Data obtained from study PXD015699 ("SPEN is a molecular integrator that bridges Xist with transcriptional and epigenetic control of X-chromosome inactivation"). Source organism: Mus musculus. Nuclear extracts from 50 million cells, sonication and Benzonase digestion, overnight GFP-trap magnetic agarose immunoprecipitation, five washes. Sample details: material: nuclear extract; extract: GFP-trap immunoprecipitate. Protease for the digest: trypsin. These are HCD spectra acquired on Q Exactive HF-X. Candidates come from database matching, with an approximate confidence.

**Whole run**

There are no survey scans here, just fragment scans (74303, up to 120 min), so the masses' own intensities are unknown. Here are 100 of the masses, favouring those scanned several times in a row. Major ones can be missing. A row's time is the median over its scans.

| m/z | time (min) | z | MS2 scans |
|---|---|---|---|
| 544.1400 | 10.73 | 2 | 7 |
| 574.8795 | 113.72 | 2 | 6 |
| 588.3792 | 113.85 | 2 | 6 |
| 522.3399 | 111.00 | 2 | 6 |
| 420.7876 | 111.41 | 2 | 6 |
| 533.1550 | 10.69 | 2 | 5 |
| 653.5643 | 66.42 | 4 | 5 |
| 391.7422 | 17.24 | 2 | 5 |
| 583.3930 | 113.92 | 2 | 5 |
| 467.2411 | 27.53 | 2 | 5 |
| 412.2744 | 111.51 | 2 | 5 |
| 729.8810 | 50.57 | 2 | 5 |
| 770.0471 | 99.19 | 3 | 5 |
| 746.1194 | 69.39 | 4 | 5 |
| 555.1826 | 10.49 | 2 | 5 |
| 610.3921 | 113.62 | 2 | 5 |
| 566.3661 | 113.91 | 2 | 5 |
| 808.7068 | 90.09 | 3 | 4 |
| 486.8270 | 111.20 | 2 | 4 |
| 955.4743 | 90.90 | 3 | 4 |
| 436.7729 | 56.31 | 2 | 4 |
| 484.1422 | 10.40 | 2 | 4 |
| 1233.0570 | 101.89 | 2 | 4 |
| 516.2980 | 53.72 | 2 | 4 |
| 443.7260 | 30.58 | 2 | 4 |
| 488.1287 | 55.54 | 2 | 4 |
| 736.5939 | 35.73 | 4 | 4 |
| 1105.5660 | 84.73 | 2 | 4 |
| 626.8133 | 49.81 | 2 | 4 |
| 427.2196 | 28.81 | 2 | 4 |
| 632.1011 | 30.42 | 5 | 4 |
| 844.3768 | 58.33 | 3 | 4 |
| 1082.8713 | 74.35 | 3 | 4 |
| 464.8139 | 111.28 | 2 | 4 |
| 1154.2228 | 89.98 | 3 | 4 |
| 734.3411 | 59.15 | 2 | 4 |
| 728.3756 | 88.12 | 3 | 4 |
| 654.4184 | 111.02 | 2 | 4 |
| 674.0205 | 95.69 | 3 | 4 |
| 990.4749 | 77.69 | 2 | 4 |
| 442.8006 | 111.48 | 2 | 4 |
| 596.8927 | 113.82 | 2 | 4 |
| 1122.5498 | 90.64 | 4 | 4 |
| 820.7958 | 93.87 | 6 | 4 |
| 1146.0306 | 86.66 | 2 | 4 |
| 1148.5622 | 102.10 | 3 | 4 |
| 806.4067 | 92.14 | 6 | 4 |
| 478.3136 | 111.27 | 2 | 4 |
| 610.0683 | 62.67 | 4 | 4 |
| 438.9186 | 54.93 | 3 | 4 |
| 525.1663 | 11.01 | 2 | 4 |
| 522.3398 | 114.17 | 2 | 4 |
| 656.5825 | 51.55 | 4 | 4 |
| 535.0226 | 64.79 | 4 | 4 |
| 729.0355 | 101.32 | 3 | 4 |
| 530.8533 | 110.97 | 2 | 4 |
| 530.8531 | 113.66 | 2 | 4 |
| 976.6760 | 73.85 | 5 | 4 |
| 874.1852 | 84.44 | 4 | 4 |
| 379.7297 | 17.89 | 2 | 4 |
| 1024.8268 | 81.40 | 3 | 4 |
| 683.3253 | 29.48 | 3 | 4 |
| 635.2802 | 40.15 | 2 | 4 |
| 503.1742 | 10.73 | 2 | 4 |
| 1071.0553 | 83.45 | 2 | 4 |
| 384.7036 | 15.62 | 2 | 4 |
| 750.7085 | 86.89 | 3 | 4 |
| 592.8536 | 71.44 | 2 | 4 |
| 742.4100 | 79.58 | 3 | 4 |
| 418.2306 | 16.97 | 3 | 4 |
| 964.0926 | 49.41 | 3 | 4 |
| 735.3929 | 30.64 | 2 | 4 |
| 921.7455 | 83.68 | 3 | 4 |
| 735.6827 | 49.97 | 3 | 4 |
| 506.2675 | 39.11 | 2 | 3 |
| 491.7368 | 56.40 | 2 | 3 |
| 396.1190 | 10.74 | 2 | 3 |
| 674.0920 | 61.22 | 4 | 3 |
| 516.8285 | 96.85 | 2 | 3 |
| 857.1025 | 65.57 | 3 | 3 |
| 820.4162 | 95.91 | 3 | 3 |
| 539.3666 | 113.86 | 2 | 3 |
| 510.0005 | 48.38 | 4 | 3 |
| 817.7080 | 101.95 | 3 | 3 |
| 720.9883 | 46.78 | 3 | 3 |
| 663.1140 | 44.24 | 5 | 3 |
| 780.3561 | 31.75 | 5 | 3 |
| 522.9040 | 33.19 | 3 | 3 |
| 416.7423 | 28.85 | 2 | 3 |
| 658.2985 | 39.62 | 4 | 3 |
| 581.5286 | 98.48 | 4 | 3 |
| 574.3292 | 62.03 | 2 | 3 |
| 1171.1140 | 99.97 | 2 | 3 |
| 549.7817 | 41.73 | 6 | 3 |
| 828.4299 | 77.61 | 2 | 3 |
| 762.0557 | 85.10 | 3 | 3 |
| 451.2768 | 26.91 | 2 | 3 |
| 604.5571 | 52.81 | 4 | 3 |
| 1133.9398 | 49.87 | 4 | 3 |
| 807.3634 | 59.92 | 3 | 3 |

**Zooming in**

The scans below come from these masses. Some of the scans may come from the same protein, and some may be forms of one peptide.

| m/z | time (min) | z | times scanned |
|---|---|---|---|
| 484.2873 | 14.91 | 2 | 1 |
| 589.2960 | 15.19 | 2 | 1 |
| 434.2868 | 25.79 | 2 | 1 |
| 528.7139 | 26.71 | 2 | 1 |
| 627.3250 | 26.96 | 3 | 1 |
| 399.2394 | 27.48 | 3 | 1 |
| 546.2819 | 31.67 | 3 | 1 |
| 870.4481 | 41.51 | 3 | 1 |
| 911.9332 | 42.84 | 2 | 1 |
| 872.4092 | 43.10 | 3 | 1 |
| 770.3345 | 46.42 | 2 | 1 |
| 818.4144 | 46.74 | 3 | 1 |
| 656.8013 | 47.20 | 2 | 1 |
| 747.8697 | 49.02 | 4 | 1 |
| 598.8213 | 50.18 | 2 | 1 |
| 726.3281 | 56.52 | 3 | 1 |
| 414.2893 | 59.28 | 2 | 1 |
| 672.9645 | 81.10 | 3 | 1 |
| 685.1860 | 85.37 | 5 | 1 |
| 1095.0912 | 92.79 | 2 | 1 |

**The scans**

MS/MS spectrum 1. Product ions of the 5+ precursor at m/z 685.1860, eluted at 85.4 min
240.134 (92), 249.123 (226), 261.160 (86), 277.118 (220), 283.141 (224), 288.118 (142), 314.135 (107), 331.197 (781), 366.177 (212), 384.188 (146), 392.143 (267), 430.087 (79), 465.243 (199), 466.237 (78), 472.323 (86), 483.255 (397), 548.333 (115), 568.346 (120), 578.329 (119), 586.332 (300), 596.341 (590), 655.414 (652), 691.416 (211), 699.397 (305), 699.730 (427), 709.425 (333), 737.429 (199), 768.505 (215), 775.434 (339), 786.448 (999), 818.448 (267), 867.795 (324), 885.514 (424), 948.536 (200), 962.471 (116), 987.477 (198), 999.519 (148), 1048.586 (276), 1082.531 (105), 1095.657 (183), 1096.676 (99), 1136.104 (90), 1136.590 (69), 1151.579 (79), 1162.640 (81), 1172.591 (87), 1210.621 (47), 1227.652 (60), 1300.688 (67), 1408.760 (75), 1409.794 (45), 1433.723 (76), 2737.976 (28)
Best candidate: LLPQGTVIFEDISIEHFEGTVTKVIPKVPSK
How sure: 90%
Source protein: Cold shock domain-containing protein E1 (Csde1, Q91W50)
Marked peaks: {"y3": 331.197, "y6": 655.414, "int(PQGTVI)": 596.341, "y19^3 isotope": 699.730, "int(PQGTV)": 483.255, "y21^3": 775.434, "b7": 709.425, "y19^3": 699.397, "y19^2": 1048.586, "y22^3": 818.448, "int(FED)": 392.143, "int(PQG)": 283.141, "y7": 768.505, "b7-18": 691.416, "y17^2": 948.536, "int(PQGT)": 384.188, "int(EGT)": 288.118, "y21^2": 1162.640}

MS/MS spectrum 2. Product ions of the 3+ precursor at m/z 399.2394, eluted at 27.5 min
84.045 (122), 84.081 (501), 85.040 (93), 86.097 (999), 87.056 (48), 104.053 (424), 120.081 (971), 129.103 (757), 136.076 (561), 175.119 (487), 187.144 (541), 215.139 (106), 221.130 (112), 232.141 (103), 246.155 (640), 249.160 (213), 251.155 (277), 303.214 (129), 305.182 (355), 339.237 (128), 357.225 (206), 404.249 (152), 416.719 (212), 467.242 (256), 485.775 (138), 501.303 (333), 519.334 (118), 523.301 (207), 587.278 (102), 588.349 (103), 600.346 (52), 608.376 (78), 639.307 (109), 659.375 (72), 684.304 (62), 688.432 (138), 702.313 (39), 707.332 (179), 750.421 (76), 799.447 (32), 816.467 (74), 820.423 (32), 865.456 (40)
Best candidate: KLPPTASPVSAK
How sure: 99%
Source protein: Protein deacetylase HDAC6 (Hdac6, Q9Z2V5)
Marked peaks: {"imm(L/I)": 86.097, "y1-18": 129.103, "imm(K-17)": 84.081, "y3": 305.182, "y5": 501.303, "y5^2": 251.155, "y4": 404.249, "b3": 339.237, "b5-18": 519.334, "b6": 608.376, "y7": 659.375}

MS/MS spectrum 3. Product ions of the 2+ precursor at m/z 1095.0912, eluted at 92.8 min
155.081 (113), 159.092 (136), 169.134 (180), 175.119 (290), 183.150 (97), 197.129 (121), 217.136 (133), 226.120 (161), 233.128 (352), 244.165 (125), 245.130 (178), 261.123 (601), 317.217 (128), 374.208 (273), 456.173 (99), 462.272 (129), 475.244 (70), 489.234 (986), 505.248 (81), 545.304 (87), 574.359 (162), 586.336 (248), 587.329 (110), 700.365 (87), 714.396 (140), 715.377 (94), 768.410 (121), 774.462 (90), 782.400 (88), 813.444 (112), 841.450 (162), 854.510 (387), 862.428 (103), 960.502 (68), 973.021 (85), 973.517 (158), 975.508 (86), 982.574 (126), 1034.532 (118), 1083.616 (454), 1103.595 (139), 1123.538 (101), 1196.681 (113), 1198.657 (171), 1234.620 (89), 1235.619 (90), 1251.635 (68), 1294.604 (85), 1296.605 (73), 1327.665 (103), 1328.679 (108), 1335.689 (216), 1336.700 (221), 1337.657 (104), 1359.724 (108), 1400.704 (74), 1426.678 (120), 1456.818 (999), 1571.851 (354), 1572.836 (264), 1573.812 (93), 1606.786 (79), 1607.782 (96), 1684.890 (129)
Best candidate: LMPYLDPYITQPVIQIER
How sure: 99%
Source protein: Phosphoinositide 3-kinase regulatory subunit 4 (Pik3r4, Q8VD65)
Marked peaks: {"y12": 1456.818, "int(PYLD)": 489.234, "y9": 1083.616, "y7": 854.510, "y13": 1571.851, "y1": 175.119, "int(PYL)": 374.208, "b11 isotope": 1336.700, "b11": 1335.689, "b2": 245.130, "y16^2 isotope": 973.517, "a2": 217.136, "y8": 982.574, "y10": 1196.681, "y4": 545.304, "int(PYITQP)": 700.365, "y16^2": 973.021, "b4": 505.248}

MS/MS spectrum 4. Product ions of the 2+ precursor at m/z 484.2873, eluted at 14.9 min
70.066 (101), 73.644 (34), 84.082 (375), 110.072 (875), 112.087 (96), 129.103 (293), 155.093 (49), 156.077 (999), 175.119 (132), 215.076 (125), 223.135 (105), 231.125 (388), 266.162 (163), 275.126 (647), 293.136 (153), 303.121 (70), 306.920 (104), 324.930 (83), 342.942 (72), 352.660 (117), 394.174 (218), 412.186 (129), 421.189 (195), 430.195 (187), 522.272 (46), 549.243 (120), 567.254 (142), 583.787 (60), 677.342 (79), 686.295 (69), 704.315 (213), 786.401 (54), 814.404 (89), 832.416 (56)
Best candidate: no reliable match

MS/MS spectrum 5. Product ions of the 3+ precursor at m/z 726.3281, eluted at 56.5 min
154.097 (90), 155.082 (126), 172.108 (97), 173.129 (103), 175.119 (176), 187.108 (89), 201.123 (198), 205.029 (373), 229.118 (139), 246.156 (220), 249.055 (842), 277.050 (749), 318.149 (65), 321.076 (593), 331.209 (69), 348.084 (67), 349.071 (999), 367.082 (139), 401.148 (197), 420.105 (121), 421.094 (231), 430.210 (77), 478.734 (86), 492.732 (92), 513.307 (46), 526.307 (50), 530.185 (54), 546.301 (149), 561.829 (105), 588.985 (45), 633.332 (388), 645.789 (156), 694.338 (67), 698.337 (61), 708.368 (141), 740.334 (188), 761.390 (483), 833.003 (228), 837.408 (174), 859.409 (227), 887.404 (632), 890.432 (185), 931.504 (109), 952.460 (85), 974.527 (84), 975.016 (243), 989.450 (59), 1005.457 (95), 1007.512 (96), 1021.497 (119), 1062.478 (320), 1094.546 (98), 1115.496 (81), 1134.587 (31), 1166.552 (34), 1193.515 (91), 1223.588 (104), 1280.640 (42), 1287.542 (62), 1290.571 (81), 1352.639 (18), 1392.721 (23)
Best candidate: YDRGTFFPMGDEGASSQVGR
How sure: 99%
Source protein: Protein deacetylase HDAC6 (Hdac6, Q9Z2V5)
Marked peaks: {"b7": 887.404, "y8": 761.390, "y6": 633.332, "y11": 1062.478, "a7": 859.409, "int(PMGD)": 401.148, "b6": 740.334, "y9": 890.432, "y1": 175.119, "y13^2": 645.789, "y5": 546.301, "y10": 1005.457, "b8^2": 492.732, "y12": 1193.515, "y13": 1290.571, "b9": 1115.496, "y3": 331.209, "b11": 1287.542}

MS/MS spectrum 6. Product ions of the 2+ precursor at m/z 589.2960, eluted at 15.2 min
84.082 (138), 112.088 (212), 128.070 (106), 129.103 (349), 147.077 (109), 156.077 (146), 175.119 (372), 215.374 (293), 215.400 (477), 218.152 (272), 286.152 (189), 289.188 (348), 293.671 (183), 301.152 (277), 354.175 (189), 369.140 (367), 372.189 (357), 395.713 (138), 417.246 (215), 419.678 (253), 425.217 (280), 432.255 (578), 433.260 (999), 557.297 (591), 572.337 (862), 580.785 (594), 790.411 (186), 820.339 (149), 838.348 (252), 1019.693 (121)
Best candidate: no confident match

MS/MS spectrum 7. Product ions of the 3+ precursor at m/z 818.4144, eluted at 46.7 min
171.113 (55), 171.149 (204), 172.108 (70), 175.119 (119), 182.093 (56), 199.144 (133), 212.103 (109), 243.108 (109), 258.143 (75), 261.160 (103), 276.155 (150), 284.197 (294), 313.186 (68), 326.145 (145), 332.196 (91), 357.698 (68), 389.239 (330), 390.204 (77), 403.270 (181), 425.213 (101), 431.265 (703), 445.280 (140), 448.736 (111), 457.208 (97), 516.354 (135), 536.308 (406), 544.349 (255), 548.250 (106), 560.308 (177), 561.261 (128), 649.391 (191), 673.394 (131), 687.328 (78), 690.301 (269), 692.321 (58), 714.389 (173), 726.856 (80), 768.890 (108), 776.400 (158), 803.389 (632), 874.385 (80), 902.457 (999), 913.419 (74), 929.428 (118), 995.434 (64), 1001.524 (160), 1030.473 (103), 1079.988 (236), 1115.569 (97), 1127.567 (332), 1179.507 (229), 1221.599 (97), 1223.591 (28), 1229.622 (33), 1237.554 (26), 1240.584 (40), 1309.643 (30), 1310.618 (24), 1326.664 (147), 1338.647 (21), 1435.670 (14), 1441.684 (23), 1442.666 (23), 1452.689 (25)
Best candidate: VVNQGTGKDLDPNNVVIEQEER
How sure: 99%
Source protein: Zinc finger CCHC domain-containing protein 17 (Zcchc17, Q9ESX4)
Marked peaks: {"y7": 902.457, "y6": 803.389, "b11": 1127.567, "y5": 690.301, "a2": 171.149, "y8": 1001.524, "y11": 1326.664, "int(PNN)": 326.145, "b2": 199.144, "y4": 561.261, "y1": 175.119, "y13-18^2": 768.890, "int(PNNV)": 425.213, "y9": 1115.569, "b14^2": 726.856, "b3": 313.186, "y10": 1229.622, "y11-17": 1309.643, "y12": 1441.684, "b14-17": 1435.670}

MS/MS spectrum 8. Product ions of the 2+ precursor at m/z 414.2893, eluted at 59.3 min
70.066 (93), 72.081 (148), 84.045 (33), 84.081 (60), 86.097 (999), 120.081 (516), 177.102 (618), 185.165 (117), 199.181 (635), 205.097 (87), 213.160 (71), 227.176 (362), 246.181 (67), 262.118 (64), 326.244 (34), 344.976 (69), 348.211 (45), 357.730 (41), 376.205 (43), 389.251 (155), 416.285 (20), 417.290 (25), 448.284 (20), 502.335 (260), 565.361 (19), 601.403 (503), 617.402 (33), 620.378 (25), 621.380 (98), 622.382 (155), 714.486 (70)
Best candidate: LLVLLTR
How sure: 90%
Source protein: Flap endonuclease GEN homolog 1 (Gen1, Q8BMI4)
Marked peaks: {"imm(L/I)": 86.097, "a2": 199.181, "y5": 601.403, "b2": 227.176, "y4": 502.335, "y3": 389.251, "imm(V)": 72.081, "int(LV-28)": 185.165, "int(LV)": 213.160, "y6": 714.486, "b3": 326.244}

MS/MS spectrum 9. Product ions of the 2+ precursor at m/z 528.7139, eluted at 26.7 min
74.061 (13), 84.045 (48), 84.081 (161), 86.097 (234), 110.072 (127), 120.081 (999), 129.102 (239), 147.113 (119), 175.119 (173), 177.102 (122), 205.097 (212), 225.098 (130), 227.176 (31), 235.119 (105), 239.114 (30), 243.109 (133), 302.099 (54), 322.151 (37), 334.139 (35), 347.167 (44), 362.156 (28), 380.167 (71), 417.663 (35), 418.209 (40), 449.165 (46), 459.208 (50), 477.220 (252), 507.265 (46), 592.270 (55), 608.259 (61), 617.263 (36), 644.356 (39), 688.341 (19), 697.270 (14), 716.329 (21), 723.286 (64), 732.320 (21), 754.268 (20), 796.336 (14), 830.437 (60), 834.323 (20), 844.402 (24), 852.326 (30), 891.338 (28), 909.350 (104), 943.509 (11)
Best candidate: FGEDMPHSH
How sure: 99%
Source protein: Protein deacetylase HDAC6 (Hdac6, Q9Z2V5)
Marked peaks: {"imm(F)": 120.081, "y4": 477.220, "b2": 205.097, "y2": 243.109, "y2-18": 225.098, "imm(H)": 110.072, "a2": 177.102, "int(PH)": 235.119, "y8": 909.350, "y3": 380.167, "y6": 723.286, "y5": 608.259, "int(GED)": 302.099, "y4-18": 459.208, "imm(E-18)": 84.045, "b4": 449.165, "int(PHS)": 322.151, "b3": 334.139, "y7-18^2": 417.663, "y4^2": 239.114, "y7": 852.326, "y3-18": 362.156, "y8-18": 891.338, "y7-18": 834.323}

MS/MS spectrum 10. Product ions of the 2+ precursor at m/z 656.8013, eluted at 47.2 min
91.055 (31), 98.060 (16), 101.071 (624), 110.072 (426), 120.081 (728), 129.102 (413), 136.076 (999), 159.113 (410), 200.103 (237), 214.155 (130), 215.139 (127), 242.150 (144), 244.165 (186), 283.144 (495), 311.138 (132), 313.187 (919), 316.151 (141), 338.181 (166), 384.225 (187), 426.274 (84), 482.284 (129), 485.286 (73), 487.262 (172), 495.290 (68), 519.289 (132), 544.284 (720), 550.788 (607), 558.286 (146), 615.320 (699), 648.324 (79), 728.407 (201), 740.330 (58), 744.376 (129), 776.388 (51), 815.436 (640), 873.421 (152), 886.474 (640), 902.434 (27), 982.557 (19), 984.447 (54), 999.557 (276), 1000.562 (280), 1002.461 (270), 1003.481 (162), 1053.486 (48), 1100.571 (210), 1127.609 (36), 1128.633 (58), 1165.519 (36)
Best candidate: FYEEFDIHGR
How sure: 99%
Source protein: General transcription and DNA repair factor IIH helicase subunit XPD (Ercc2, O08811)
Marked peaks: {"imm(Y)": 136.076, "imm(F)": 120.081, "a2": 283.144, "imm(H)": 110.072, "y8": 1002.461, "y7": 873.421, "b2": 311.138, "y6": 744.376, "y4": 482.284, "y8-18": 984.447, "y9": 1165.519}
Likely interfering peptide: IAQLASIAGPQSR (2+), giving b3 313.187, y4 487.262, y5 544.284, y6 615.320, y7 728.407, y8 815.436, y9 886.474, y10 999.557, y11 1127.609

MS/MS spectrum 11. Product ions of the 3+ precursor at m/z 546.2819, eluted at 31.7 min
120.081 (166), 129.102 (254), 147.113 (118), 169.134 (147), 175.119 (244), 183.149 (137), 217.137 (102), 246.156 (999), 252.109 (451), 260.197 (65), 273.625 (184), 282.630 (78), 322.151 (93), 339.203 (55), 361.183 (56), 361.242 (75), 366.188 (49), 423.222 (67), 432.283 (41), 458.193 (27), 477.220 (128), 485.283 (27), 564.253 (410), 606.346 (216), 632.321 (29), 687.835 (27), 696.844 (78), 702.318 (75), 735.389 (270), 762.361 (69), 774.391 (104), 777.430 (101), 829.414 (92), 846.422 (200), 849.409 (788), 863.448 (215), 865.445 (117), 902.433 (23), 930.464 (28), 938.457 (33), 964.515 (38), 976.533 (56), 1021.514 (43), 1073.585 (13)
Best candidate: HNPQSPLQESSATLK
How sure: 99%
Source protein: Protein deacetylase HDAC6 (Hdac6, Q9Z2V5)
Marked peaks: {"b2": 252.109, "b5": 564.253, "y7": 735.389, "y1-18": 129.102, "y6": 606.346, "y8": 863.448, "y8-17": 846.422, "b5-18^2": 273.625, "b4": 477.220, "y1": 147.113, "b7": 774.391, "b6-18^2": 322.151, "b5^2": 282.630, "y3": 361.242, "y8-18^2": 423.222, "y2": 260.197, "y9": 976.533, "int(PLQ)": 339.203, "y4": 432.283, "y10": 1073.585}

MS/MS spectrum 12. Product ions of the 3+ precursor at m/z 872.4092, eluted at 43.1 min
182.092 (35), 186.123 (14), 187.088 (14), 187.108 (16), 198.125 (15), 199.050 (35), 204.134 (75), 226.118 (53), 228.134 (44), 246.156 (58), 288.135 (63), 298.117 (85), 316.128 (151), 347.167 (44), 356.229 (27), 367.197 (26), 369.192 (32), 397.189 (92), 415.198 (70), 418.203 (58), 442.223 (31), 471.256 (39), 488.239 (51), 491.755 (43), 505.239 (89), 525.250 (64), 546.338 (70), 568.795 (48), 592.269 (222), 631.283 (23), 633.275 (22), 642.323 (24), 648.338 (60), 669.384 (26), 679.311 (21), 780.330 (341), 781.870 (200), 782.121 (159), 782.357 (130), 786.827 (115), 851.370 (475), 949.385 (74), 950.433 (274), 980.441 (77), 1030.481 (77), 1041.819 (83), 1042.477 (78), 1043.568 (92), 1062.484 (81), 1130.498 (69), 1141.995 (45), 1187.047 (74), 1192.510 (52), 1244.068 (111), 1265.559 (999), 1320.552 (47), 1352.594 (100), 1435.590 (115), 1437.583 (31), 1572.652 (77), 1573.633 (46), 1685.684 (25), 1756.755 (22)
Best candidate: QKHCLCSNRDCFHLAEPPYPTR
How sure: 60%
Other possibilities: something else 40%
Source protein: Anthrax toxin receptor-like (Antxrl, Q8BVM2), if the peptide is right
Marked peaks: {"b12": 1435.590, "b13^2": 786.827, "y21^2": 1244.068, "b13": 1572.652, "b15": 1756.755}

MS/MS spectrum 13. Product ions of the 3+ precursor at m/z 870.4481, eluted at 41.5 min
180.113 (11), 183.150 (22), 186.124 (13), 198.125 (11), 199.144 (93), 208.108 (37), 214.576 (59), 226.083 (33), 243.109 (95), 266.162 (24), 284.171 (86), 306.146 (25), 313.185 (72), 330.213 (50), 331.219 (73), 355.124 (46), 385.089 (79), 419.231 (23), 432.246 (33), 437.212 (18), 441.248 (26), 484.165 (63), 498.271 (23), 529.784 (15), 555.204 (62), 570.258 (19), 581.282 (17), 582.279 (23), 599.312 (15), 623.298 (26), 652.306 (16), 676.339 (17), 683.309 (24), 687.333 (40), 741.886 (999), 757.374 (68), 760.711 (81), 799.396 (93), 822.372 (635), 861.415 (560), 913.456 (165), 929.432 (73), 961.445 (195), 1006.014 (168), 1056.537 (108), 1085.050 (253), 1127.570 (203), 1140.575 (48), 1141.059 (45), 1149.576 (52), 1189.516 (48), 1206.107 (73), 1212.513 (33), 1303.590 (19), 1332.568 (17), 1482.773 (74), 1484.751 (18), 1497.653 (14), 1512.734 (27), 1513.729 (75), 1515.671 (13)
Compared with scan 7, the neutral mass is about 156.10 Da heavier. Recurring here: scan 7's b2, b3 and b11. Moved by the same mass: that scan's y1 to 331.219 (y2 here), y11 to 1482.773 (y12 here).
Best candidate: VVNQGTGKDLDPNNVVIEQEERR
How sure: 90%
Source protein: Zinc finger CCHC domain-containing protein 17 (Zcchc17, Q9ESX4)
Marked peaks: {"y12^2": 741.886, "y19^2": 1085.050, "b11": 1127.570, "y17^2": 1006.014, "y15^2": 913.456, "y18^2": 1056.537, "int(NQ)": 243.109, "y13^2": 799.396, "b2": 199.144, "y12": 1482.773, "y21^2": 1206.107, "y2": 331.219, "b3": 313.185, "y20-17^2": 1140.575, "b4": 441.248, "b6-17": 582.279, "b5": 498.271, "b6": 599.312, "y8^2": 529.784, "int(GK)": 186.124}

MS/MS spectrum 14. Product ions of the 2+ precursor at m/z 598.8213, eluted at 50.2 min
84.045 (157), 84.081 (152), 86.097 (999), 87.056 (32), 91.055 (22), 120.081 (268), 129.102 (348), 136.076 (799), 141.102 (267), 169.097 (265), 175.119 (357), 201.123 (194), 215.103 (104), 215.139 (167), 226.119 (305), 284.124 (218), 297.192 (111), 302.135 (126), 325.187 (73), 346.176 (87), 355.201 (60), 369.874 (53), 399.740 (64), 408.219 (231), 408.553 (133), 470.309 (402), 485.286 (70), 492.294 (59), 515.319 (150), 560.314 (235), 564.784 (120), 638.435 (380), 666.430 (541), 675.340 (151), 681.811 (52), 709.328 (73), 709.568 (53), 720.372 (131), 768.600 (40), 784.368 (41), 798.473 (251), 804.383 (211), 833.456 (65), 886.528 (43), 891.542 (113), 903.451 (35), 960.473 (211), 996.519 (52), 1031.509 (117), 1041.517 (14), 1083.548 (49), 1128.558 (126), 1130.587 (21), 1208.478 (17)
Best candidate: ISYLTQMNVK
How sure: 90%
Source protein: Flap endonuclease GEN homolog 1 (Gen1, Q8BMI4)
Marked peaks: {"imm(L/I)": 86.097, "imm(Y)": 136.076, "y1-18": 129.102, "b2": 201.123, "imm(Q-17)": 84.045, "imm(K-17)": 84.081, "y6": 720.372, "b3-18": 346.176, "y7": 833.456, "y8": 996.519, "y9": 1083.548, "imm(N)": 87.056}
Likely interfering peptide: RVTIPVPAGVEDGQTVR (3+), giving y1 175.119, b4 470.309, y5 560.314, b6 666.430, y6 675.340, y7 804.383, b9 891.542, y8 903.451, y9 960.473, y10 1031.509, y11 1128.558

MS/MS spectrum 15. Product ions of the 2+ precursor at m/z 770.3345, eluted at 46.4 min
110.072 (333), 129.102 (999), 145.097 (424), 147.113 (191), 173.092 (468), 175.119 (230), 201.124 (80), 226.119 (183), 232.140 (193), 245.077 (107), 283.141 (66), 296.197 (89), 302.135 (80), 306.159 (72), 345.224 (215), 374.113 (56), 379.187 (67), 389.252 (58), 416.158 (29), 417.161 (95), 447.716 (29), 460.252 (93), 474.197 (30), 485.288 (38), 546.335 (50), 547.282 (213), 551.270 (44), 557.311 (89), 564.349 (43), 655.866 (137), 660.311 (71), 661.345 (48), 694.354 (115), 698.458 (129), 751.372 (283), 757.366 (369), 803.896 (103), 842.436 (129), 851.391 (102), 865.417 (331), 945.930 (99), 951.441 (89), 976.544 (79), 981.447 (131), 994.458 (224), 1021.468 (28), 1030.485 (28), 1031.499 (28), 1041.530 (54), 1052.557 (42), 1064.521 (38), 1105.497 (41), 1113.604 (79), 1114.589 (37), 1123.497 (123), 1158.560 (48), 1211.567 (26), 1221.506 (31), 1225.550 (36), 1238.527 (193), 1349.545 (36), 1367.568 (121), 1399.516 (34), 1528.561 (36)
Best candidate: TAEDEENGFSDLGR
How sure: 99%
Source protein: Flap endonuclease GEN homolog 1 (Gen1, Q8BMI4)
Marked peaks: {"b2": 173.092, "a2": 145.097, "y8": 865.417, "y7": 751.372, "y1": 175.119, "y9": 994.458, "y3": 345.224, "y5": 547.282, "y11": 1238.527, "y2": 232.140, "y10": 1123.497, "y12": 1367.568, "y6": 694.354, "int(ED)": 245.077, "b4": 417.161, "y4": 460.252, "b3": 302.135, "y10-18": 1105.497, "y11-17": 1221.506}

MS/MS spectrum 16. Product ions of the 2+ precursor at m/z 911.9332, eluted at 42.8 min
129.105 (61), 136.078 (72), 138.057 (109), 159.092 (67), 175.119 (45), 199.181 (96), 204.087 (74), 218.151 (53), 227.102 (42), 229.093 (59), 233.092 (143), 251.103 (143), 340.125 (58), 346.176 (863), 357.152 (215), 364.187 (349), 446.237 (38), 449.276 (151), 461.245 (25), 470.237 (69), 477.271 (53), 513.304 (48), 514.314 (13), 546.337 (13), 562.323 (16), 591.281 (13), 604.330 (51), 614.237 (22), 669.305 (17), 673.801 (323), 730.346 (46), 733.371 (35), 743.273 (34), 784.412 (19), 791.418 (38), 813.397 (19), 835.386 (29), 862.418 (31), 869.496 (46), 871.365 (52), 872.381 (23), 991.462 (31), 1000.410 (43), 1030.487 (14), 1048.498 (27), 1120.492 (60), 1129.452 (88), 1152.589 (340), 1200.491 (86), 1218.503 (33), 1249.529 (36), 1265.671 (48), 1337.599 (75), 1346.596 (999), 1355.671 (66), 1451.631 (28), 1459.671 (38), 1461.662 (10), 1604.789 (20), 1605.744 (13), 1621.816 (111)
Best candidate: YSLIPEEEEEKEEAK
How sure: 99%
Source protein: Zinc finger CCHC domain-containing protein 17 (Zcchc17, Q9ESX4)
Marked peaks: {"y11": 1346.596, "b3-18": 346.176, "b3": 364.187, "y11^2": 673.801, "a4": 449.276, "b2-18": 233.092, "b2": 251.103, "imm(Y)": 136.078, "y9": 1120.492, "b4": 477.271, "y2": 218.151, "y5": 604.330, "y12^2": 730.346, "int(PE)": 227.102, "y12": 1459.671, "y10": 1249.529, "y6": 733.371, "int(PEEEEE)": 743.273, "y7": 862.418, "y8": 991.462, "b13": 1605.744}

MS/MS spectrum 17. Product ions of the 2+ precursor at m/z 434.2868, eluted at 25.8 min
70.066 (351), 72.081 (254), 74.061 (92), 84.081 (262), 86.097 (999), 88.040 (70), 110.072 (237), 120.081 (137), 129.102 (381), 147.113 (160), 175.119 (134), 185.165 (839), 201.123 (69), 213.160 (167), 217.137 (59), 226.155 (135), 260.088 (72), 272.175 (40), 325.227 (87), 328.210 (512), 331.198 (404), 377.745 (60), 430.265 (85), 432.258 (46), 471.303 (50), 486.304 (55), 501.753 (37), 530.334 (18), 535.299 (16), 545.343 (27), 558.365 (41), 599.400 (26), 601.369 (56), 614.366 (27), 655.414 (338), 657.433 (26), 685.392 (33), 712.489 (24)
Best candidate: VIPKVPSK
How sure: 99%
Source protein: Cold shock domain-containing protein E1 (Csde1, Q91W50)
Marked peaks: {"imm(L/I)": 86.097, "a2": 185.165, "y6^2": 328.210, "y3": 331.198, "y1-18": 129.102, "imm(P)": 70.066, "y6": 655.414, "imm(K-17)": 84.081, "imm(V)": 72.081, "b2": 213.160, "y1": 147.113, "int(PK)": 226.155, "y4": 430.265, "y5": 558.365}

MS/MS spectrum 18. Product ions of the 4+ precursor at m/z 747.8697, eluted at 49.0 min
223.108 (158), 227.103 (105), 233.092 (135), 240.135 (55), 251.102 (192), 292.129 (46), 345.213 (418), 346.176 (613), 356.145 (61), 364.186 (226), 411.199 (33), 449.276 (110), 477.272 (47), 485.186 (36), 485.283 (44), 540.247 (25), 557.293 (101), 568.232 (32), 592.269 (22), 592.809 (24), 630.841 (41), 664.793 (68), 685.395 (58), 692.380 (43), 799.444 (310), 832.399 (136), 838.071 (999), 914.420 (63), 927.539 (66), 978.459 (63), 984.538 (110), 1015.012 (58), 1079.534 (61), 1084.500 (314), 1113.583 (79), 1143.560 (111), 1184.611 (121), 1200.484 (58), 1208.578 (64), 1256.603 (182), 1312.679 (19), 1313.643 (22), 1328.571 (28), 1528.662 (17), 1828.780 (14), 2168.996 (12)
Against scan 16, the neutral mass is about 1165.60 Da heavier. Recurring here: that scan's b2, b3 and b4. Shifted by that mass, divided by the ion's charge: that scan's y11^2 to 1256.603 (y22^2 here).
Best candidate: YSLIPEEEEEKEEAKAEGLEKPDPTK
How sure: 90%
Source protein: Zinc finger CCHC domain-containing protein 17 (Zcchc17, Q9ESX4)
Marked peaks: {"y22^3": 838.071, "b3-18": 346.176, "y3": 345.213, "b3": 364.186, "b2": 251.102, "y22^2": 1256.603, "a2": 223.108, "b7": 832.399, "b2-18": 233.092, "y11": 1184.611, "y20^2": 1143.560, "a4": 449.276, "y9": 984.538, "int(PE)": 227.103, "y5": 557.293, "y10": 1113.583, "int(PEE)": 356.145, "y6": 685.395, "b4": 477.272, "y13^2": 692.380, "int(PEEE)": 485.186, "y11^2": 592.809, "b23-18^2": 1313.643}

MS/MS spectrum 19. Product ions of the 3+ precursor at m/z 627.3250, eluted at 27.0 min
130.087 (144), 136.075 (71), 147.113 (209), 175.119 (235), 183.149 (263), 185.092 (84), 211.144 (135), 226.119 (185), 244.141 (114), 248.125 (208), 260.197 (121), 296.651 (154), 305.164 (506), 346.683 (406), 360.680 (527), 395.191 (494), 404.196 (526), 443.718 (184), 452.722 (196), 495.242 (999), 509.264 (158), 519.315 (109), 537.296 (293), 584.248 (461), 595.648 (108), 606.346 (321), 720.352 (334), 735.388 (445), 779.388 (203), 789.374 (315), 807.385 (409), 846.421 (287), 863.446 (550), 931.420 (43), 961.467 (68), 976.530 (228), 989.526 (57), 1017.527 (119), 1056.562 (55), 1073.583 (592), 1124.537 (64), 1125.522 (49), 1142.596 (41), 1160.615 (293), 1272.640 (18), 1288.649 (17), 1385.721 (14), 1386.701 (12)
Against scan 11, the neutral mass is about 243.13 Da heavier. The peaks in common include scan 11's y1, y2, y6, y7, y8, y9 and y10. Shifted by that mass, divided by the ion's charge: scan 11's b2 to 495.242 (b4 here), b4 to 720.352 (b6 here), b5 to 807.385 (b7 here), b5^2 to 404.196 (b7^2 here), b7 to 1017.527 (b9 here).
Best candidate: SRHNPQSPLQESSATLK
How sure: 99%
Source protein: Protein deacetylase HDAC6 (Hdac6, Q9Z2V5)
Marked peaks: {"b4": 495.242, "y10": 1073.583, "y8": 863.446, "b6^2": 360.680, "b7^2": 404.196, "b7-18^2": 395.191, "y7": 735.388, "b7": 807.385, "b6": 720.352, "y6": 606.346, "b7-18": 789.374, "y11": 1160.615, "y10^2": 537.296, "y8-17": 846.421, "int(PL-28)": 183.149, "y9": 976.530, "y1": 147.113, "b4^2": 248.125, "a7": 779.388, "b8^2": 452.722, "int(PQ)": 226.119, "b8-18^2": 443.718, "b9^2": 509.264, "b5^2": 296.651, "y1-17": 130.087, "int(PL)": 211.144, "y2": 260.197, "b9": 1017.527, "b2": 244.141, "y5": 519.315, "int(SP)": 185.092, "a9": 989.526, "y10-17": 1056.562, "y11-18": 1142.596, "y13": 1385.721}

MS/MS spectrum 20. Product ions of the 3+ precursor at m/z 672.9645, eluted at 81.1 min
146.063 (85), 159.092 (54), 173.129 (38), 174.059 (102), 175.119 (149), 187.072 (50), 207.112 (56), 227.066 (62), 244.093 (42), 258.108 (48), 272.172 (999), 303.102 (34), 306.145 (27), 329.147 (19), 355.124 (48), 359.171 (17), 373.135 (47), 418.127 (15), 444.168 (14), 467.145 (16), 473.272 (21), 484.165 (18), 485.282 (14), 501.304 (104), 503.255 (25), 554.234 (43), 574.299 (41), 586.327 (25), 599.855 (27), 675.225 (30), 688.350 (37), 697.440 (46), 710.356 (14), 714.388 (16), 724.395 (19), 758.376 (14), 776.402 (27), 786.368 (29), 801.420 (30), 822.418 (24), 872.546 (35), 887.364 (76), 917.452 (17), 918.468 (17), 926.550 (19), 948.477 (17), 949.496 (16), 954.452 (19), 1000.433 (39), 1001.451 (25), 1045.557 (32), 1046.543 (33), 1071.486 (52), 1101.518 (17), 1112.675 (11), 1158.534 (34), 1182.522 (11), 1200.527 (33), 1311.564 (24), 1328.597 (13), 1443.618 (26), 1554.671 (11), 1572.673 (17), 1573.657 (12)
Best candidate: [Acetyl]-MEDQEALGFEHMGLDPR
How sure: 99%
Source protein: Probable ATP-dependent RNA helicase DDX56 (Ddx56, Q9D0R4)
Marked peaks: {"y2": 272.172, "y1": 175.119, "b1": 174.059, "a1": 146.063, "int(QE)": 258.108, "int(EDQ-18)": 355.124, "int(EDQ)": 373.135, "int(DQ)": 244.093, "y6": 688.350, "b2": 303.102, "y10": 1158.534, "b5": 675.225, "int(QEA)": 329.147, "y8": 954.452, "y9": 1101.518, "b3": 418.127}

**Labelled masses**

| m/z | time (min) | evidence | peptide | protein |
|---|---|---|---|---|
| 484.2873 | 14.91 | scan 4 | no label | - |
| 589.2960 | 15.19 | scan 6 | no label | - |
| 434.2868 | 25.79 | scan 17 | VIPKVPSK | Csde1 |
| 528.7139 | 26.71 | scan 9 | FGEDMPHSH | Hdac6 |
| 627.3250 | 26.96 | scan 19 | SRHNPQSPLQESSATLK | Hdac6 |
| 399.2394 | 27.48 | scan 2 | KLPPTASPVSAK | Hdac6 |
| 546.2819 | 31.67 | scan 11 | HNPQSPLQESSATLK | Hdac6 |
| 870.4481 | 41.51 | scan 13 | VVNQGTGKDLDPNNVVIEQEERR | Zcchc17 |
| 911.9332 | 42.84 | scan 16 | YSLIPEEEEEKEEAK | Zcchc17 |
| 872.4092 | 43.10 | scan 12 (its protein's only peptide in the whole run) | QKHCLCSNRDCFHLAEPPYPTR (uncertain) | Antxrl, if the peptide is right (rests on one peptide) |
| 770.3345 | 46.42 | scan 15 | TAEDEENGFSDLGR | Gen1 |
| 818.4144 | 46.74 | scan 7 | VVNQGTGKDLDPNNVVIEQEER | Zcchc17 |
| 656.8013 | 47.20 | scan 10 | FYEEFDIHGR | Ercc2 |
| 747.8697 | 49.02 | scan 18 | YSLIPEEEEEKEEAKAEGLEKPDPTK | Zcchc17 |
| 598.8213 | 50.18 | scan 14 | ISYLTQMNVK | Gen1 |
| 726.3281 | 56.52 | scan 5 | YDRGTFFPMGDEGASSQVGR | Hdac6 |
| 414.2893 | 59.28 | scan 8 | LLVLLTR | Gen1 |
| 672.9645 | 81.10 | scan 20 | [Acetyl]-MEDQEALGFEHMGLDPR | Ddx56 |
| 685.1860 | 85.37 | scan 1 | LLPQGTVIFEDISIEHFEGTVTKVIPKVPSK | Csde1 |
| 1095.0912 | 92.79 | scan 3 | LMPYLDPYITQPVIQIER | Pik3r4 |

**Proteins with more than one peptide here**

- Scans 1 and 17: 2 peptides of Cold shock domain-containing protein E1 (Csde1, Q91W50). These scans cover residues 247-277 of its 798 residues.
- Scans 2, 5, 9, 11 and 19: 5 peptides of Protein deacetylase HDAC6 (Hdac6, Q9Z2V5). These scans cover residues 15-31, 673-692, 853-864 and 1141-1149 of its 1149 residues.
- Scans 7, 13, 16 and 18: 4 peptides of Zinc finger CCHC domain-containing protein 17 (Zcchc17, Q9ESX4). These scans cover residues 89-111 and 155-180 of its 241 residues.
- Scans 8, 14 and 15: 3 peptides of Flap endonuclease GEN homolog 1 (Gen1, Q8BMI4). These scans cover residues 60-69, 374-380 and 852-865 of its 908 residues.